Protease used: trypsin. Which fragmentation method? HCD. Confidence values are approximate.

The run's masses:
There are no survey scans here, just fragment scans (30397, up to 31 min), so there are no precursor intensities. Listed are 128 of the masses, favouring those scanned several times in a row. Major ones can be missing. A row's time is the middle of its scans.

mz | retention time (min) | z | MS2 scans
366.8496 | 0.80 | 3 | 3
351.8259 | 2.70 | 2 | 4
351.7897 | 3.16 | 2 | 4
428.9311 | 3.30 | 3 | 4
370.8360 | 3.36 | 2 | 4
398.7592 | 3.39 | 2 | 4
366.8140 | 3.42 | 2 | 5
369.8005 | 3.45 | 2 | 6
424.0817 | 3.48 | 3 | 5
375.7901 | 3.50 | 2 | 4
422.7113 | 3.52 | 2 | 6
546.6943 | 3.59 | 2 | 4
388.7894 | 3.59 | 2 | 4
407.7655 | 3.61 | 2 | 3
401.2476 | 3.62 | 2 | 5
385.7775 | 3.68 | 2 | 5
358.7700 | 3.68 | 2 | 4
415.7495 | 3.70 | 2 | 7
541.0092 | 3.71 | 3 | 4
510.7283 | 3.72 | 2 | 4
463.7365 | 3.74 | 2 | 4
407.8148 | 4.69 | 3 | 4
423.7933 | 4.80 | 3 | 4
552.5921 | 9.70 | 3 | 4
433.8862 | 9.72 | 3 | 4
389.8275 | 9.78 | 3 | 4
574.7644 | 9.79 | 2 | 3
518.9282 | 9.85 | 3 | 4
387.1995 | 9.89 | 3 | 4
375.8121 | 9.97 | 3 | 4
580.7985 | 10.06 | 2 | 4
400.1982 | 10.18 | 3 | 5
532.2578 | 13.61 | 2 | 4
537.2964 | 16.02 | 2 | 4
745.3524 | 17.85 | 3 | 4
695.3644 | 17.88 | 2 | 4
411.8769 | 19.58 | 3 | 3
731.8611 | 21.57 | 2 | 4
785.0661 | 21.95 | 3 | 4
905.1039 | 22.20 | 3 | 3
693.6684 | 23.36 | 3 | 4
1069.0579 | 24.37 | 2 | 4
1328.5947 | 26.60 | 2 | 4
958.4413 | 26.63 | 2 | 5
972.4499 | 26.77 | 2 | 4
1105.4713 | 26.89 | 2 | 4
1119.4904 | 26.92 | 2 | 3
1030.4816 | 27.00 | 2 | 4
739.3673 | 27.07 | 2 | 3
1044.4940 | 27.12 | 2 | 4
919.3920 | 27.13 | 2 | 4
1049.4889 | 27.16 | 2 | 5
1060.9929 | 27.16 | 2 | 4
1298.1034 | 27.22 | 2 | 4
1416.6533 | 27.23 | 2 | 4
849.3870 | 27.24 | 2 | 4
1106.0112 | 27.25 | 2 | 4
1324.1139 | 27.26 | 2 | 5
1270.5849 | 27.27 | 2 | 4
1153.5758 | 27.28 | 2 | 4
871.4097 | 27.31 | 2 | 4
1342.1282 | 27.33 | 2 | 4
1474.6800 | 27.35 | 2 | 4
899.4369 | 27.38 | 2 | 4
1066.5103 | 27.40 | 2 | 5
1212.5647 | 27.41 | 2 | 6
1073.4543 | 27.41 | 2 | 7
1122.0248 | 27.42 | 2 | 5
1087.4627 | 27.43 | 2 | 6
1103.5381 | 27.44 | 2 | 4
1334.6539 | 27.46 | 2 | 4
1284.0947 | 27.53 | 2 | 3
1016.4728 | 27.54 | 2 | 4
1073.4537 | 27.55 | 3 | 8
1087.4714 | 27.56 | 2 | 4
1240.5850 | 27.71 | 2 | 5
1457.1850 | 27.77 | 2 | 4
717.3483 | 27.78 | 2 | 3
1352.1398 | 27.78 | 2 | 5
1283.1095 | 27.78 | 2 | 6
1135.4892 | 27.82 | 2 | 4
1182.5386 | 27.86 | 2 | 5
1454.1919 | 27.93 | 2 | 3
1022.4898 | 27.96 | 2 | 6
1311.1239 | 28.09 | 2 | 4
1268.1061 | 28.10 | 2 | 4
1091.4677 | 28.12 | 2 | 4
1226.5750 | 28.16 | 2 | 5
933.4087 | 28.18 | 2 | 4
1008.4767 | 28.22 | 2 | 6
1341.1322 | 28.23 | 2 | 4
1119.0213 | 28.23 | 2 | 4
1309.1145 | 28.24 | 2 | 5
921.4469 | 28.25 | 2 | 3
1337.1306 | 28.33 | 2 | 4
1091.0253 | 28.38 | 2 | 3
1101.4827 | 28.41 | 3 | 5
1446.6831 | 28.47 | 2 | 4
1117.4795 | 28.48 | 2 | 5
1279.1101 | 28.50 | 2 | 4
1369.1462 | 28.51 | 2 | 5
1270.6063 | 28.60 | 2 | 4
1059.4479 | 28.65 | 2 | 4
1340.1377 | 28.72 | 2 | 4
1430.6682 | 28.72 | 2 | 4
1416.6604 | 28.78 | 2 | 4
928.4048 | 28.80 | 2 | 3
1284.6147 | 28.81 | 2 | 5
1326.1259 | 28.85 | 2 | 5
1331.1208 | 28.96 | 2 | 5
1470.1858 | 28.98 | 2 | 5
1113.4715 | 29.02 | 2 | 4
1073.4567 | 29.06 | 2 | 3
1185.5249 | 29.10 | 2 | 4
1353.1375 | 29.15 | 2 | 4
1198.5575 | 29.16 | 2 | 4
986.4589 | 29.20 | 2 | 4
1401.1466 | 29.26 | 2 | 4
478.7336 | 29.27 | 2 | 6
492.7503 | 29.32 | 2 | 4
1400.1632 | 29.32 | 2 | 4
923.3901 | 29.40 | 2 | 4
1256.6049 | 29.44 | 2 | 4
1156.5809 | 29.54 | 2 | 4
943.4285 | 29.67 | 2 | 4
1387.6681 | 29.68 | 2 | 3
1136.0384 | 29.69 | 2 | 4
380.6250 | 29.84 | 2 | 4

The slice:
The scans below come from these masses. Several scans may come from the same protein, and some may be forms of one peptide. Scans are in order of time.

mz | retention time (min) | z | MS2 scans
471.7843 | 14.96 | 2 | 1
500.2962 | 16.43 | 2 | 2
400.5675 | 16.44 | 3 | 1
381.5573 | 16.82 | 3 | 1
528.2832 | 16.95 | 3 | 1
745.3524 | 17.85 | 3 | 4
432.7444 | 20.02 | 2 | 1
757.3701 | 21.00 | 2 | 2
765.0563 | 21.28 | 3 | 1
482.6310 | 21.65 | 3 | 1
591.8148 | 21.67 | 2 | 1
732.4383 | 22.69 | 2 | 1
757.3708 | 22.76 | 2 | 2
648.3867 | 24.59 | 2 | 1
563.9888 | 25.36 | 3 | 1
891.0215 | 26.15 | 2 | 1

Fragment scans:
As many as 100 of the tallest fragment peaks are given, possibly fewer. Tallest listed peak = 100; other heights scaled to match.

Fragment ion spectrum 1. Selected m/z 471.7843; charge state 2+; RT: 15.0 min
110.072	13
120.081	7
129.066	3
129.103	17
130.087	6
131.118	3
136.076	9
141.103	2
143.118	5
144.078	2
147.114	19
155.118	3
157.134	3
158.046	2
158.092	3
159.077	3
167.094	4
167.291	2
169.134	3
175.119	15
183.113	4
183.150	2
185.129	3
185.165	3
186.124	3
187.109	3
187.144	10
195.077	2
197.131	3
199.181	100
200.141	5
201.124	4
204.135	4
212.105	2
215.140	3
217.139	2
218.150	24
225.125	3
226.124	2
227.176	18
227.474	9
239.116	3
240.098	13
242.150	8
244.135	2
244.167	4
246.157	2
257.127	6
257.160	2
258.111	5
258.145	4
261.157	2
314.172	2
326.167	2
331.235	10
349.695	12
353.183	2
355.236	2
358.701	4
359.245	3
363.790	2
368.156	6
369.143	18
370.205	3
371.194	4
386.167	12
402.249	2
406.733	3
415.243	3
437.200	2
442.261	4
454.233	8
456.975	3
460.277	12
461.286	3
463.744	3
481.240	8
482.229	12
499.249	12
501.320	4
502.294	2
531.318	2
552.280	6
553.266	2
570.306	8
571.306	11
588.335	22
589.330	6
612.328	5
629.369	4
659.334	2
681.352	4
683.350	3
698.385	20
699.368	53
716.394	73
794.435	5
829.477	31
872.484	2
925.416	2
Peak annotations: [(147.114, "y1"), (218.150, "y2"), (331.235, "y3"), (460.277, "y4"), (588.335, "y5"), (716.394, "y6"), (358.701, "y6++"), (829.477, "y7"), (415.243, "y7++"), (227.176, "b2"), (355.236, "b3"), (129.103, "y1-H2O"), (130.087, "y1-NH3"), (200.141, "y2-H2O"), (201.124, "y2-NH3"), (571.306, "y5-NH3"), (698.385, "y6-H2O"), (699.368, "y6-NH3"), (349.695, "y6-H2O++"), (406.733, "y7-NH3++"), (199.181, "a2"), (157.134, "int. IA-CO"), (185.129, "int. IA"), (240.098, "int. QE-H2O"), (242.150, "int. LQ"), (257.127, "int. QQ"), (258.111, "int. QE"), (314.172, "int. EIA"), (353.183, "int. QEI-H2O"), (368.156, "int. QQE-H2O"), (371.194, "int. QEI"), (386.167, "int. QQE"), (499.249, "int. LQQE")]
Assignment: LLQQEIAK
Reliability: 0.99

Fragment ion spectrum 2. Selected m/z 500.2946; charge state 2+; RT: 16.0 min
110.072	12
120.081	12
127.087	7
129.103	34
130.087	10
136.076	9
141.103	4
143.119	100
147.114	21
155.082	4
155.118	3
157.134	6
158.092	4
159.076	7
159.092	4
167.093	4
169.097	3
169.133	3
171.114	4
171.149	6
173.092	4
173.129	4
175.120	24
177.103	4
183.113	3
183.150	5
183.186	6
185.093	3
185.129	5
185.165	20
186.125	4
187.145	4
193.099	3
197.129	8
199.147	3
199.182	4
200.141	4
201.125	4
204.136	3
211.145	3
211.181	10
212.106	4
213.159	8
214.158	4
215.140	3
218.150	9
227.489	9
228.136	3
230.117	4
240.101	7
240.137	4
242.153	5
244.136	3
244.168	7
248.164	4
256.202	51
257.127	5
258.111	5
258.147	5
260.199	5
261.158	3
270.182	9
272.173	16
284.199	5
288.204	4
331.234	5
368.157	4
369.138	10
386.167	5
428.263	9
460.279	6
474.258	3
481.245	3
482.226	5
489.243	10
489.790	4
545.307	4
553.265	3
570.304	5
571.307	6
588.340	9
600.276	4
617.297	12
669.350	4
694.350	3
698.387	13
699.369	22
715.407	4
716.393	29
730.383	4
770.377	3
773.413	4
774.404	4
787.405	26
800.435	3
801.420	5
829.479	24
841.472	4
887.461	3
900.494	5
Compared with scan 1, the neutral mass is about 57.02 Da heavier. Shared peaks include that scan's y1, y2, y3, y4, y5, y6 and y7. Shifted by that mass: that scan's b2 to 284.199.
Peak annotations: [(147.114, "y1"), (218.150, "y2"), (331.234, "y3"), (460.279, "y4"), (588.340, "y5"), (716.393, "y6"), (829.479, "y7"), (171.114, "b1"), (284.199, "b2"), (669.350, "b5"), (129.103, "y1-H2O"), (130.087, "y1-NH3"), (200.141, "y2-H2O"), (201.125, "y2-NH3"), (571.307, "y5-NH3"), (698.387, "y6-H2O"), (699.369, "y6-NH3"), (143.119, "a1"), (256.202, "a2"), (368.157, "int. QQE-H2O"), (386.167, "int. QQE")]
Assignment: (+57.02)-LLQQEIAK
Reliability: 0.85

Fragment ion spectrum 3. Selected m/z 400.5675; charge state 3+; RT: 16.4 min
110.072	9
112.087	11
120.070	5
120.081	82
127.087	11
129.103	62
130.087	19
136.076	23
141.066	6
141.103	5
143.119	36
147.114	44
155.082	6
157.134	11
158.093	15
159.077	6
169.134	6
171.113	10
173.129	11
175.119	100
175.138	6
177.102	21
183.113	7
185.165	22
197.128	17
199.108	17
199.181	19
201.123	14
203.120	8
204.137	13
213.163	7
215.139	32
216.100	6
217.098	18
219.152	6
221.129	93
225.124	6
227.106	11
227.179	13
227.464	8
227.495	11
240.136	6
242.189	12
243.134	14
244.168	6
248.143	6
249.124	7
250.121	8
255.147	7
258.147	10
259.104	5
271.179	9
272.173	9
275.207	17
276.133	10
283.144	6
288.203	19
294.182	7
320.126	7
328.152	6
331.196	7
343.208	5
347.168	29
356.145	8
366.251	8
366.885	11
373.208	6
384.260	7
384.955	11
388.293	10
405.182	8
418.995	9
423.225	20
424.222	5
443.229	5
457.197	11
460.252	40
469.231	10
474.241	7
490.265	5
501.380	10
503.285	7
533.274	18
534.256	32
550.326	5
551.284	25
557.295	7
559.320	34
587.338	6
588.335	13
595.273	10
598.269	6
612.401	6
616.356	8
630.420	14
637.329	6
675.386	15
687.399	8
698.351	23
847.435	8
Peak annotations: [(147.114, "y1"), (275.207, "y2"), (388.293, "y3"), (501.380, "y4"), (630.420, "y5"), (366.885, "y9+++"), (199.108, "b2"), (328.152, "b3"), (457.197, "b4"), (129.103, "y1-H2O"), (130.087, "y1-NH3"), (171.113, "a2")]
Assignment: TPEEIEIIKK
Reliability: 0.90

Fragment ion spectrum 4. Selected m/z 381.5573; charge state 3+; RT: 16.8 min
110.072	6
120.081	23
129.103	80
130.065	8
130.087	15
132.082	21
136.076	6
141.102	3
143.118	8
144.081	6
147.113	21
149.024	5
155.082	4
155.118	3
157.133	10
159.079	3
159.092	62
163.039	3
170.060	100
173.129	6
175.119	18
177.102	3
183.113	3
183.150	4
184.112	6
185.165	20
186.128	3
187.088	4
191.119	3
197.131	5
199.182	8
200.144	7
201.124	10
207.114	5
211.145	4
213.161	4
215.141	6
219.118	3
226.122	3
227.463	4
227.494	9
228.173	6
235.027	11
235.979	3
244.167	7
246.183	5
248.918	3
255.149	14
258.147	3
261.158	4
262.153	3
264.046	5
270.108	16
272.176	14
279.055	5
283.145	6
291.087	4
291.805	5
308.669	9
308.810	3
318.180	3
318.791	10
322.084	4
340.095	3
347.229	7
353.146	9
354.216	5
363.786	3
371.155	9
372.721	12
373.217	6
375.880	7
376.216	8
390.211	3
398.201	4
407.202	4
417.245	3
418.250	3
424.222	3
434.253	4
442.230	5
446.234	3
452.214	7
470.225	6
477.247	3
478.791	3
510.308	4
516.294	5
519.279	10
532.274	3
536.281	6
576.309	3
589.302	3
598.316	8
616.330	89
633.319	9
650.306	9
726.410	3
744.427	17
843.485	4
Peak annotations: [(147.113, "y1"), (246.183, "y2"), (347.229, "y3"), (519.279, "y5"), (616.330, "y6"), (308.669, "y6++"), (744.427, "y7"), (372.721, "y7++"), (843.485, "y8"), (478.791, "y9++"), (129.103, "y1-H2O"), (130.087, "y1-NH3"), (228.173, "y2-H2O"), (598.316, "y6-H2O"), (726.410, "y7-H2O"), (510.308, "b4-NH3"), (390.211, "b7-NH3++"), (272.176, "a2"), (375.880, "prec-NH3+++"), (270.108, "int. PGD"), (371.155, "int. PGDT"), (398.201, "int. KPGD"), (470.225, "int. PGDTV"), (159.092, "immonium W"), (376.216, "prec-NH3+++ M+1")]
Assignment: WLVKPGDTVK
Reliability: 0.99

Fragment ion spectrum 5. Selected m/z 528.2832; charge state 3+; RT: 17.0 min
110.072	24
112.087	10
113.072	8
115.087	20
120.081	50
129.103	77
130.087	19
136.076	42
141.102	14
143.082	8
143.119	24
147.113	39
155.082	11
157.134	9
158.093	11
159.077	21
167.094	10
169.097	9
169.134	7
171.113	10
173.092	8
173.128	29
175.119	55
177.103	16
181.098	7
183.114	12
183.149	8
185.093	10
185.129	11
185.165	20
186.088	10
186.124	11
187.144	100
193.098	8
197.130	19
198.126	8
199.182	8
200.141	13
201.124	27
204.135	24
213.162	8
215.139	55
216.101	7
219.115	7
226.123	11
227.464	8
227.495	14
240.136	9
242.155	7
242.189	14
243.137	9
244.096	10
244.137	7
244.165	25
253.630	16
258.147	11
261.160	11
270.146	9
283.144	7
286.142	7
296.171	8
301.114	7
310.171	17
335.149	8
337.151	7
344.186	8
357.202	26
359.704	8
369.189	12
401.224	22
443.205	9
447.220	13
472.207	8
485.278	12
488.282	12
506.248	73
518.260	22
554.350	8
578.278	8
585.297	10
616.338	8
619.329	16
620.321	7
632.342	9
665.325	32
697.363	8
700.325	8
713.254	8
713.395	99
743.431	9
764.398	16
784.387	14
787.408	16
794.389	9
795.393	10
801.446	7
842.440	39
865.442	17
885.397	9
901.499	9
Peak annotations: [(147.113, "y1"), (447.220, "y4"), (518.260, "y5"), (665.325, "y6"), (764.398, "y7"), (865.442, "y8"), (369.189, "b3"), (506.248, "b4"), (253.630, "b4++"), (619.329, "b5"), (310.171, "b5++"), (359.704, "b6++"), (129.103, "y1-H2O"), (130.087, "y1-NH3"), (801.446, "b7-H2O"), (401.224, "b7-H2O++"), (901.499, "b8-NH3"), (301.114, "int. GQD"), (110.072, "immonium H"), (112.087, "immonium R-NH3"), (120.081, "immonium F")]
Assignment: RPDHLVTVFAGQDK
Reliability: 0.99

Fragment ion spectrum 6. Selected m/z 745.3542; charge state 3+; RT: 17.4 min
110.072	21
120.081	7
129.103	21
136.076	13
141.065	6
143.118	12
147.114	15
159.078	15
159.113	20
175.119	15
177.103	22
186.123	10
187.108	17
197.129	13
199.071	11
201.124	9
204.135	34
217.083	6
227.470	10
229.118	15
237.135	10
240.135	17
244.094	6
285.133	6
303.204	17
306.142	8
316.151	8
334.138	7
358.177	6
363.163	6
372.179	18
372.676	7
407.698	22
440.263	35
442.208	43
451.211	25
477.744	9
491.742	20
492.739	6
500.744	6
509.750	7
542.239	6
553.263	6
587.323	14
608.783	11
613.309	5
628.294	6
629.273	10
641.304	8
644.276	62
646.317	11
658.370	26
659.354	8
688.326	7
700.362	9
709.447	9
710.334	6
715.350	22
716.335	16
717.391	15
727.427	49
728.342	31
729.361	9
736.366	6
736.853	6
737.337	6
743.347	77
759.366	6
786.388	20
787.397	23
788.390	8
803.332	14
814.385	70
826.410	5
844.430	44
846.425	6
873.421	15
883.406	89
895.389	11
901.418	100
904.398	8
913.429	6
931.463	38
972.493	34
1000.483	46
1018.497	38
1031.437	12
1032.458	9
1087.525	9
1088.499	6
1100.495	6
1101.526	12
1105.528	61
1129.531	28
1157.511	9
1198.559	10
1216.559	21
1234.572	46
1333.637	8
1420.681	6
Peak annotations: -
Assignment: unidentified

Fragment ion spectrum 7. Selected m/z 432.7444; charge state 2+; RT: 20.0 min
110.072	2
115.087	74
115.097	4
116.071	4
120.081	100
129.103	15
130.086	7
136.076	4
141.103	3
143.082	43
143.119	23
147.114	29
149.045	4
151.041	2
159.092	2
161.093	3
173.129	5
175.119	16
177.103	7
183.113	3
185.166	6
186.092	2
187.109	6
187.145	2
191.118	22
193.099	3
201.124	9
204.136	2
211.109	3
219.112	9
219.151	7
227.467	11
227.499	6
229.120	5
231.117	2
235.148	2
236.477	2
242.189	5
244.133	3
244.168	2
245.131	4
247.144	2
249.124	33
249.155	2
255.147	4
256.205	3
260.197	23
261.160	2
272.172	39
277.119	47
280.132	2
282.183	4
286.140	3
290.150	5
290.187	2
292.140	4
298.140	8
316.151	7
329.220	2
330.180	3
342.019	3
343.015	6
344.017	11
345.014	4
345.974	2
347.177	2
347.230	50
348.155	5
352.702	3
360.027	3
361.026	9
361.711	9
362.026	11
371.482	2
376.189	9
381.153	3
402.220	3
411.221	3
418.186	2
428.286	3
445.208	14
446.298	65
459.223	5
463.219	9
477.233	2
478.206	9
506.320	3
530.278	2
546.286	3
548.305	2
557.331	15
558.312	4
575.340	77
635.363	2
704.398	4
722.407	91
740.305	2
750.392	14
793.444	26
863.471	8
Peak annotations: [(147.114, "y1"), (260.197, "y2"), (347.230, "y3"), (446.298, "y4"), (575.340, "y5"), (722.407, "y6"), (361.711, "y6++"), (793.444, "y7"), (143.082, "b2"), (290.150, "b3"), (129.103, "y1-H2O"), (130.086, "y1-NH3"), (242.189, "y2-H2O"), (329.220, "y3-H2O"), (428.286, "y4-H2O"), (557.331, "y5-H2O"), (558.312, "y5-NH3"), (704.398, "y6-H2O"), (352.702, "y6-H2O++"), (115.087, "a2"), (173.129, "int. SL-CO"), (183.113, "int. SL-H2O"), (187.109, "int. VS"), (191.118, "int. AF-CO"), (201.124, "int. SL"), (211.109, "int. EV-H2O"), (219.112, "int. AF"), (229.120, "int. EV"), (249.124, "int. FE-CO"), (277.119, "int. FE"), (298.140, "int. EVS-H2O"), (316.151, "int. EVS"), (348.155, "int. AFE"), (376.189, "int. FEV"), (463.219, "int. FEVS"), (120.081, "immonium F")]
Assignment: AAFEVSLK
Reliability: 0.99

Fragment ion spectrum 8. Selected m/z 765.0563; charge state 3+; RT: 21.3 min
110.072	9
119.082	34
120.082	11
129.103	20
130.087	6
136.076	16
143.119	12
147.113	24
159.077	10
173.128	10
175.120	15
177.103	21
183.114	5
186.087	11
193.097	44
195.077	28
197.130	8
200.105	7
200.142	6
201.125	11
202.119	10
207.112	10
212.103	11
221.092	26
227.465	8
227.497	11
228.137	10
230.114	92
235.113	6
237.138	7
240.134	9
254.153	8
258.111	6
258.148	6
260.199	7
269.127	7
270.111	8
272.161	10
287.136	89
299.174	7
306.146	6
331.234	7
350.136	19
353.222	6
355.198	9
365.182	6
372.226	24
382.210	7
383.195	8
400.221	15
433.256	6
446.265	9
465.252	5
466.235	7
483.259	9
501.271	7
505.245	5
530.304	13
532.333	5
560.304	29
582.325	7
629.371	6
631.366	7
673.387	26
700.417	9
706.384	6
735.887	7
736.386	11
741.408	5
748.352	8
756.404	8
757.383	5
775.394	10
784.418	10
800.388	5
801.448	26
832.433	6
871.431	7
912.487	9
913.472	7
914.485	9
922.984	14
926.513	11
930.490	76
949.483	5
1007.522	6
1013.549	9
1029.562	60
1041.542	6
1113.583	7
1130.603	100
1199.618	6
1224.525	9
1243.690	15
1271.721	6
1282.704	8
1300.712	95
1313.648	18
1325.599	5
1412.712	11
Peak annotations: [(175.120, "y1"), (530.304, "y5"), (629.371, "y6"), (700.417, "y7"), (926.513, "y9"), (1013.549, "y10"), (1199.618, "y12"), (1313.648, "y13"), (1412.712, "y14"), (775.394, "y15++"), (922.984, "y18++"), (221.092, "b2"), (350.136, "b3"), (914.485, "y18-NH3++"), (193.097, "a2"), (110.072, "immonium H"), (136.076, "immonium Y")]
Assignment: GYEVPVVHVNADSPEAVAQVGR
Reliability: 0.99

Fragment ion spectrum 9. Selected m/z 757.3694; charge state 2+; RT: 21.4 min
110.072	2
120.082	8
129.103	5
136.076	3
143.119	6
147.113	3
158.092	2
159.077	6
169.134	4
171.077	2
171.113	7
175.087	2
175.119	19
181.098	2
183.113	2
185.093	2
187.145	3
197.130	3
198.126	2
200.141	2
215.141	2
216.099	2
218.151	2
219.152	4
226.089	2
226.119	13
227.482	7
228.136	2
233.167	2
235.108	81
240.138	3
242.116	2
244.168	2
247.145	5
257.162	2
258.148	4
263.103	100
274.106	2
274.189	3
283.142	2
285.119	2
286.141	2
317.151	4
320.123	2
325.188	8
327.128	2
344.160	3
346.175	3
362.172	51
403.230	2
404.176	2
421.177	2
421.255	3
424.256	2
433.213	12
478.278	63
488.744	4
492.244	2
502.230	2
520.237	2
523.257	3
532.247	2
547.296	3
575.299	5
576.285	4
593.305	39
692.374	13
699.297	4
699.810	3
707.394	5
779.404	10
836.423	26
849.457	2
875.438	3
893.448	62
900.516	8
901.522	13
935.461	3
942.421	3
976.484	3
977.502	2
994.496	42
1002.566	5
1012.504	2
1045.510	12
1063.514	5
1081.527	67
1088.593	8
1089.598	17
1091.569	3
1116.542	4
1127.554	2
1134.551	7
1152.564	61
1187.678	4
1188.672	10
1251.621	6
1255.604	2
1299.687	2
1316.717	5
Peak annotations: [(175.119, "y1"), (274.189, "y2"), (421.255, "y3"), (478.278, "y4"), (593.305, "y5"), (692.374, "y6"), (779.404, "y7"), (836.423, "y8"), (893.448, "y9"), (994.496, "y10"), (1081.527, "y11"), (1152.564, "y12"), (1251.621, "y13"), (263.103, "b2"), (362.172, "b3"), (433.213, "b4"), (520.237, "b5"), (158.092, "y1-NH3"), (257.162, "y2-NH3"), (875.438, "y9-H2O"), (976.484, "y10-H2O"), (488.744, "y10-H2O++"), (1063.514, "y11-H2O"), (1134.551, "y12-H2O"), (344.160, "b3-H2O"), (502.230, "b5-H2O"), (235.108, "a2"), (492.244, "a5"), (143.119, "int. VA-CO"), (159.077, "int. AS"), (171.113, "int. VA"), (216.099, "int. TGG"), (219.152, "int. FV-CO"), (247.145, "int. FV"), (320.123, "int. N(+0.98)GF"), (120.082, "immonium F")]
Assignment: DFVASTGGSVN(+0.98)GFVR
Reliability: 0.99

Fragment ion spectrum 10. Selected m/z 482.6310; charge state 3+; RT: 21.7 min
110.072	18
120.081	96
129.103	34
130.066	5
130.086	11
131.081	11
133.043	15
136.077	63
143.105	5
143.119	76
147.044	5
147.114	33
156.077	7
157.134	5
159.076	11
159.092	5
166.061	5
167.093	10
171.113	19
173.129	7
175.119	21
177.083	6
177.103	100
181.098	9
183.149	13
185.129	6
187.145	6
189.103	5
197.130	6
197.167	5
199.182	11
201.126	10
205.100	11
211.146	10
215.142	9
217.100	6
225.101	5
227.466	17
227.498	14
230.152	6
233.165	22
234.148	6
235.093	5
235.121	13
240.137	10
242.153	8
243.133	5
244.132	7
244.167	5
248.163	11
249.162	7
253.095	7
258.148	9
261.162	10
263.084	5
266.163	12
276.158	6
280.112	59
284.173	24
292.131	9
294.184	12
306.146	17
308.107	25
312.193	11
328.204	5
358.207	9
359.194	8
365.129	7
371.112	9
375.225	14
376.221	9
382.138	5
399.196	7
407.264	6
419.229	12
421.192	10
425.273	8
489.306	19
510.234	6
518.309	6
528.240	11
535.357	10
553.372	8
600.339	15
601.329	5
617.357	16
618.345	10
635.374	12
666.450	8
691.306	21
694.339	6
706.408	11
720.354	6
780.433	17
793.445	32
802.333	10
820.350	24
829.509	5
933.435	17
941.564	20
Peak annotations: [(147.114, "y1"), (248.163, "y2"), (376.221, "y3"), (489.306, "y4"), (617.357, "y5"), (780.433, "y6"), (553.372, "b5"), (666.450, "b6"), (829.509, "b7"), (129.103, "y1-H2O"), (130.086, "y1-NH3"), (230.152, "y2-H2O"), (358.207, "y3-H2O"), (359.194, "y3-NH3"), (600.339, "y5-NH3"), (535.357, "b5-H2O"), (136.077, "immonium Y")]
Assignment: KLPLTLYQIQTK
Reliability: 0.99

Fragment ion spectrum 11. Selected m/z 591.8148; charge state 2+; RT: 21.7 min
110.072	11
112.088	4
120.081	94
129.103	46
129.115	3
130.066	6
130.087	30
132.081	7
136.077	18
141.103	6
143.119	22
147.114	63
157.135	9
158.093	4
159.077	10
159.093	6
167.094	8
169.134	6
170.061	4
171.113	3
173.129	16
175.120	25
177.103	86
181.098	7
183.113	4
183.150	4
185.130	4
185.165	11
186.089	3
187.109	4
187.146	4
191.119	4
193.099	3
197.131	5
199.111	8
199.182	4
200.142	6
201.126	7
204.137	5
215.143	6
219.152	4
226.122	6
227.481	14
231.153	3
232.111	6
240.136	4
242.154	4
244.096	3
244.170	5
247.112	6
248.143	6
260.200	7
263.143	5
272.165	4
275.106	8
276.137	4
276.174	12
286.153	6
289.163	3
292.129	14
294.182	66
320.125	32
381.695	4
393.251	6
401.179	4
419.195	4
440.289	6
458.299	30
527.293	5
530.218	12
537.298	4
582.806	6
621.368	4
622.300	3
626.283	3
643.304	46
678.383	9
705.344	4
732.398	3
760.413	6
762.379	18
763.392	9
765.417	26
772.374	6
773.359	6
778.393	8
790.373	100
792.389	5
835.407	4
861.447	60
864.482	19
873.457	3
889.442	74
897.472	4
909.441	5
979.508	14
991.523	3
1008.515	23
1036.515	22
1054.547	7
Peak annotations: [(147.114, "y1"), (294.182, "y2"), (393.251, "y3"), (897.472, "y7"), (527.293, "y8++"), (286.153, "b2"), (401.179, "b3"), (530.218, "b4"), (643.304, "b5"), (790.373, "b6"), (889.442, "b7"), (1036.515, "b8"), (129.103, "y1-H2O"), (130.087, "y1-NH3"), (276.174, "y2-H2O"), (765.417, "y6-NH3"), (626.283, "b5-NH3"), (772.374, "b6-H2O"), (773.359, "b6-NH3"), (762.379, "a6"), (861.447, "a7"), (1008.515, "a8"), (582.806, "prec-H2O++"), (112.088, "immonium R-NH3"), (120.081, "immonium F"), (129.115, "immonium R")]
Assignment: ERDELFVFK
Reliability: 0.99

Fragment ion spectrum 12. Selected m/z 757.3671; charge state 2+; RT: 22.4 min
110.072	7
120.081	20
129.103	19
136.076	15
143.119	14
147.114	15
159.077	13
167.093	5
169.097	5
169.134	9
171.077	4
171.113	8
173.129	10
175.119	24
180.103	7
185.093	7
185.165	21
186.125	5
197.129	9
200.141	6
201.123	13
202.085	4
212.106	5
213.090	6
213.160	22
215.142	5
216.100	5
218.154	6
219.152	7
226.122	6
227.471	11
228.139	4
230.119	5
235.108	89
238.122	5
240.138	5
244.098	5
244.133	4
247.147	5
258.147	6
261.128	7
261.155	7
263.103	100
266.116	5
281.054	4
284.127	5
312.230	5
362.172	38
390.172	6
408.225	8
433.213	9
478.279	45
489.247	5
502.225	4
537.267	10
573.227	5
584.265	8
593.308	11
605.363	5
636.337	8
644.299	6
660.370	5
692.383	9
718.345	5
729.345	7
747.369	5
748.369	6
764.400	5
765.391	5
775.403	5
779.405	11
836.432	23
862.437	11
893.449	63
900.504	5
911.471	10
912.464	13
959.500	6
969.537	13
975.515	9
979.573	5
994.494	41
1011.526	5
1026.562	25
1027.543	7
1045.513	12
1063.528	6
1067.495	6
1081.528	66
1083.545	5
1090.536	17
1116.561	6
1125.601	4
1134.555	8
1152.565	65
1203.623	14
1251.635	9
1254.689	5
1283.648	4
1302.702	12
The same precursor as scan 9. Recurring here: scan 9's y5, y7, y8, y9, y10, y11, y12 and y13.
Peak annotations: [(175.119, "y1"), (478.279, "y4"), (593.308, "y5"), (779.405, "y7"), (836.432, "y8"), (893.449, "y9"), (994.494, "y10"), (1081.528, "y11"), (1152.565, "y12"), (1251.635, "y13"), (263.103, "b2"), (362.172, "b3"), (433.213, "b4"), (1063.528, "y11-H2O"), (1134.555, "y12-H2O"), (502.225, "b5-H2O"), (235.108, "a2"), (748.369, "prec-H2O++"), (143.119, "int. VA-CO"), (159.077, "int. AS"), (171.113, "int. VA"), (202.085, "int. GGS"), (216.100, "int. TGG"), (258.147, "int. VAS"), (120.081, "immonium F")]
Assignment: DFVASTGGSVN(+0.98)GFVR
Reliability: 0.99

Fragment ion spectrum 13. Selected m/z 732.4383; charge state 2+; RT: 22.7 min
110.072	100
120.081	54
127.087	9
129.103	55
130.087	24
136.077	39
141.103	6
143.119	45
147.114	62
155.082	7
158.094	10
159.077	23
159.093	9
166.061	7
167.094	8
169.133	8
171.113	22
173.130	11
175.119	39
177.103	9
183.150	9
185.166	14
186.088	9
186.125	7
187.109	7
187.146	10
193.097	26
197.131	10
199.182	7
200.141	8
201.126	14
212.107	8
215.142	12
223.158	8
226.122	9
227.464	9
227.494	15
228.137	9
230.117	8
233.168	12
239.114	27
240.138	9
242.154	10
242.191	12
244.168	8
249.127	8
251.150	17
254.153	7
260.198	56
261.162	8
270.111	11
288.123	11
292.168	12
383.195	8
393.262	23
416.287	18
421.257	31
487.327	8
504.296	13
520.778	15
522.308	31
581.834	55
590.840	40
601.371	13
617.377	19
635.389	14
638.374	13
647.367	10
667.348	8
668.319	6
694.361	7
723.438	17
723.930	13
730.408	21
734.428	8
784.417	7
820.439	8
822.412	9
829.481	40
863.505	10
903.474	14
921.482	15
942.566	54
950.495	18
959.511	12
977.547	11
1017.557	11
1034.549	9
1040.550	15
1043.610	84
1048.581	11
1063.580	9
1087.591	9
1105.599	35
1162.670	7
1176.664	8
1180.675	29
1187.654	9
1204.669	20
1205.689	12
Peak annotations: [(147.114, "y1"), (260.198, "y2"), (416.287, "y4"), (487.327, "y5"), (601.371, "y6"), (730.408, "y7"), (829.481, "y8"), (942.566, "y9"), (1043.610, "y10"), (1180.675, "y11"), (590.840, "y11++"), (171.113, "b2"), (421.257, "b4"), (522.308, "b5"), (635.389, "b6"), (863.505, "b8"), (977.547, "b9"), (1048.581, "b10"), (1105.599, "b11"), (1204.669, "b12"), (129.103, "y1-H2O"), (130.087, "y1-NH3"), (1162.670, "y11-H2O"), (581.834, "y11-H2O++"), (638.374, "y12-H2O++"), (504.296, "b5-H2O"), (617.377, "b6-H2O"), (1087.591, "b11-H2O"), (1187.654, "b12-NH3"), (143.119, "a2"), (393.262, "a4"), (723.438, "prec-H2O++"), (723.930, "prec-NH3++"), (158.094, "int. NA-CO"), (186.088, "int. NA"), (187.146, "int. TI-CO"), (197.131, "int. TI-H2O"), (215.142, "int. TI"), (223.158, "int. IH-CO"), (228.137, "int. AGV"), (239.114, "int. HT"), (251.150, "int. IH"), (110.072, "immonium H")]
Assignment: GLIHTIVENAGVLK
Reliability: 0.90

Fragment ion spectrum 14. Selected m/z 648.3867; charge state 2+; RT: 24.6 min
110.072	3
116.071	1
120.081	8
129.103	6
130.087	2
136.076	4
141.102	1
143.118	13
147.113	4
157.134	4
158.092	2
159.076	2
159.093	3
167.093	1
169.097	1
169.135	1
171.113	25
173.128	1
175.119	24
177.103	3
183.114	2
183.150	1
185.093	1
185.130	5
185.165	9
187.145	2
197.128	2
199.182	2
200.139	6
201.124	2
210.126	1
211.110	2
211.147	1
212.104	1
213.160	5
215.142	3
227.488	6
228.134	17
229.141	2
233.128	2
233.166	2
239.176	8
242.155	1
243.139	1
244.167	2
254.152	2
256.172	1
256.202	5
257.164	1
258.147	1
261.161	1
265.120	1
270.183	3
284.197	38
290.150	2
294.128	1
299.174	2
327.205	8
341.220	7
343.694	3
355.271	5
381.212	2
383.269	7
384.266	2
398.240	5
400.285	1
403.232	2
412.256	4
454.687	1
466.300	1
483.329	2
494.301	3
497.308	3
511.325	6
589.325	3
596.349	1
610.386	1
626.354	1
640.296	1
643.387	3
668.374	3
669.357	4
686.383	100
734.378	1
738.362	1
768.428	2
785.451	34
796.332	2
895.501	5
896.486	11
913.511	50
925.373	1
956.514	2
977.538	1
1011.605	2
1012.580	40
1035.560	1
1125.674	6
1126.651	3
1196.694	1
Peak annotations: [(175.119, "y1"), (290.150, "y2"), (403.232, "y3"), (589.325, "y5"), (686.383, "y6"), (343.694, "y6++"), (785.451, "y7"), (913.511, "y8"), (1012.580, "y9"), (1125.674, "y10"), (1196.694, "y11"), (171.113, "b2"), (284.197, "b3"), (383.269, "b4"), (511.325, "b5"), (610.386, "b6"), (158.092, "y1-NH3"), (668.374, "y6-H2O"), (669.357, "y6-NH3"), (768.428, "y7-NH3"), (895.501, "y8-H2O"), (896.486, "y8-NH3"), (494.301, "b5-NH3"), (143.118, "a2"), (256.202, "a3"), (355.271, "a4"), (483.329, "a5"), (157.134, "int. AI-CO"), (169.135, "int. VP-CO"), (185.093, "int. PS"), (185.130, "int. AI"), (185.165, "int. IV-CO"), (197.128, "int. VP"), (200.139, "int. VQ-CO"), (213.160, "int. IV"), (228.134, "int. VQ"), (327.205, "int. VQV"), (341.220, "int. IVQ"), (412.256, "int. AIVQ")]
Assignment: VAIVQVPSVLDR
Reliability: 0.99

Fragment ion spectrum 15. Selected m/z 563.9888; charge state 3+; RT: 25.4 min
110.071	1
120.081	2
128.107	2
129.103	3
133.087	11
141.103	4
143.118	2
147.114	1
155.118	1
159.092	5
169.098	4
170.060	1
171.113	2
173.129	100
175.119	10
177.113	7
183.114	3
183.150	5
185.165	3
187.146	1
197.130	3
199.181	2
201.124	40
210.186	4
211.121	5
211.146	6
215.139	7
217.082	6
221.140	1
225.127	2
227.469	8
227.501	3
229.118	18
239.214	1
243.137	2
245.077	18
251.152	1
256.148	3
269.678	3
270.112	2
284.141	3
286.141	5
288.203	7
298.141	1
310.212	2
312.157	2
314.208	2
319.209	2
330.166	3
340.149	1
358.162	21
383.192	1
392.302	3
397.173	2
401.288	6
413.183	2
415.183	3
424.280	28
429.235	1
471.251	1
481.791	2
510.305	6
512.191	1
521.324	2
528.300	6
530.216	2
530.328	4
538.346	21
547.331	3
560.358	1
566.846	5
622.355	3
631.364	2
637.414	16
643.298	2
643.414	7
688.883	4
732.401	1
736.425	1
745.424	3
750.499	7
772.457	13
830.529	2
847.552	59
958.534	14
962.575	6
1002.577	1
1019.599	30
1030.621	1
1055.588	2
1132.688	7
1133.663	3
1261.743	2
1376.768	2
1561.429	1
Peak annotations: [(175.119, "y1"), (288.203, "y2"), (401.288, "y3"), (538.346, "y4"), (269.678, "y4++"), (637.414, "y5"), (319.209, "y5++"), (750.499, "y6"), (847.552, "y7"), (424.280, "y7++"), (962.575, "y8"), (481.791, "y8++"), (1019.599, "y9"), (510.305, "y9++"), (1132.688, "y10"), (566.846, "y10++"), (1261.743, "y11"), (631.364, "y11++"), (1376.768, "y12"), (688.883, "y12++"), (745.424, "y13++"), (201.124, "b2"), (314.208, "b3"), (429.235, "b4"), (521.324, "y4-NH3"), (830.529, "y7-NH3"), (1002.577, "y9-NH3"), (622.355, "y11-H2O++"), (736.425, "y13-H2O++"), (183.114, "b2-H2O"), (173.129, "a2"), (143.118, "int. IG-CO"), (171.113, "int. IG"), (183.150, "int. PL-CO"), (211.146, "int. PL"), (217.082, "int. DE-CO"), (229.118, "int. ID"), (245.077, "int. DE"), (251.152, "int. HL"), (286.141, "int. IGD"), (310.212, "int. PLV"), (340.149, "int. IDE-H2O"), (358.162, "int. IDE"), (383.192, "int. IGDP"), (415.183, "int. DEIG"), (560.358, "int. PLVHL"), (110.071, "immonium H")]
Assignment: TVIDEIGDPLVHLIR
Reliability: 0.99

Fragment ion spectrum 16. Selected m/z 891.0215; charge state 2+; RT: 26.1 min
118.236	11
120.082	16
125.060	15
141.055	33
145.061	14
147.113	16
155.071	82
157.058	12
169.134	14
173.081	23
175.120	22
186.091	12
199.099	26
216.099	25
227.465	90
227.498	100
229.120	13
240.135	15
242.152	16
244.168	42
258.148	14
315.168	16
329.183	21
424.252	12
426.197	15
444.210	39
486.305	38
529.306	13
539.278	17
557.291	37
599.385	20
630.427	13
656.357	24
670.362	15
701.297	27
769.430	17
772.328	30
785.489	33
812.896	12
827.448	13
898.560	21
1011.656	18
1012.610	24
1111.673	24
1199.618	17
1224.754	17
Peak annotations: [(147.113, "y1"), (244.168, "y2"), (1012.610, "y10"), (1111.673, "y11"), (1224.754, "y12"), (145.061, "b2"), (216.099, "b3"), (329.183, "b4"), (444.210, "b5"), (557.291, "b6"), (426.197, "b5-H2O"), (539.278, "b6-H2O"), (240.135, "int. SVA-H2O"), (242.152, "int. GAI"), (258.148, "int. SVA")]
Assignment: SGAIDIIVIDSVAALVPK
Reliability: 0.99

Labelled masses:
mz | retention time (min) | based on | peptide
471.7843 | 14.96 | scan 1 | LLQQEIAK
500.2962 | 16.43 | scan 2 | (+57.02)-LLQQEIAK
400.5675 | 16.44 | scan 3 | TPEEIEIIKK
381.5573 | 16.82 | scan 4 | WLVKPGDTVK
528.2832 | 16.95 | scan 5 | RPDHLVTVFAGQDK
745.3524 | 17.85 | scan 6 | unassigned
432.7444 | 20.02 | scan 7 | AAFEVSLK
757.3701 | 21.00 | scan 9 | DFVASTGGSVN(+0.98)GFVR
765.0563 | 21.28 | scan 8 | GYEVPVVHVNADSPEAVAQVGR
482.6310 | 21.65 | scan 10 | KLPLTLYQIQTK
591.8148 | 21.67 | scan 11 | ERDELFVFK
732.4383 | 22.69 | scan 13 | GLIHTIVENAGVLK
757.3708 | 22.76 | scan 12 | DFVASTGGSVN(+0.98)GFVR
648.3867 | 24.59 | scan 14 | VAIVQVPSVLDR
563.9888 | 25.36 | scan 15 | TVIDEIGDPLVHLIR
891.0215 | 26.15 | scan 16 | SGAIDIIVIDSVAALVPK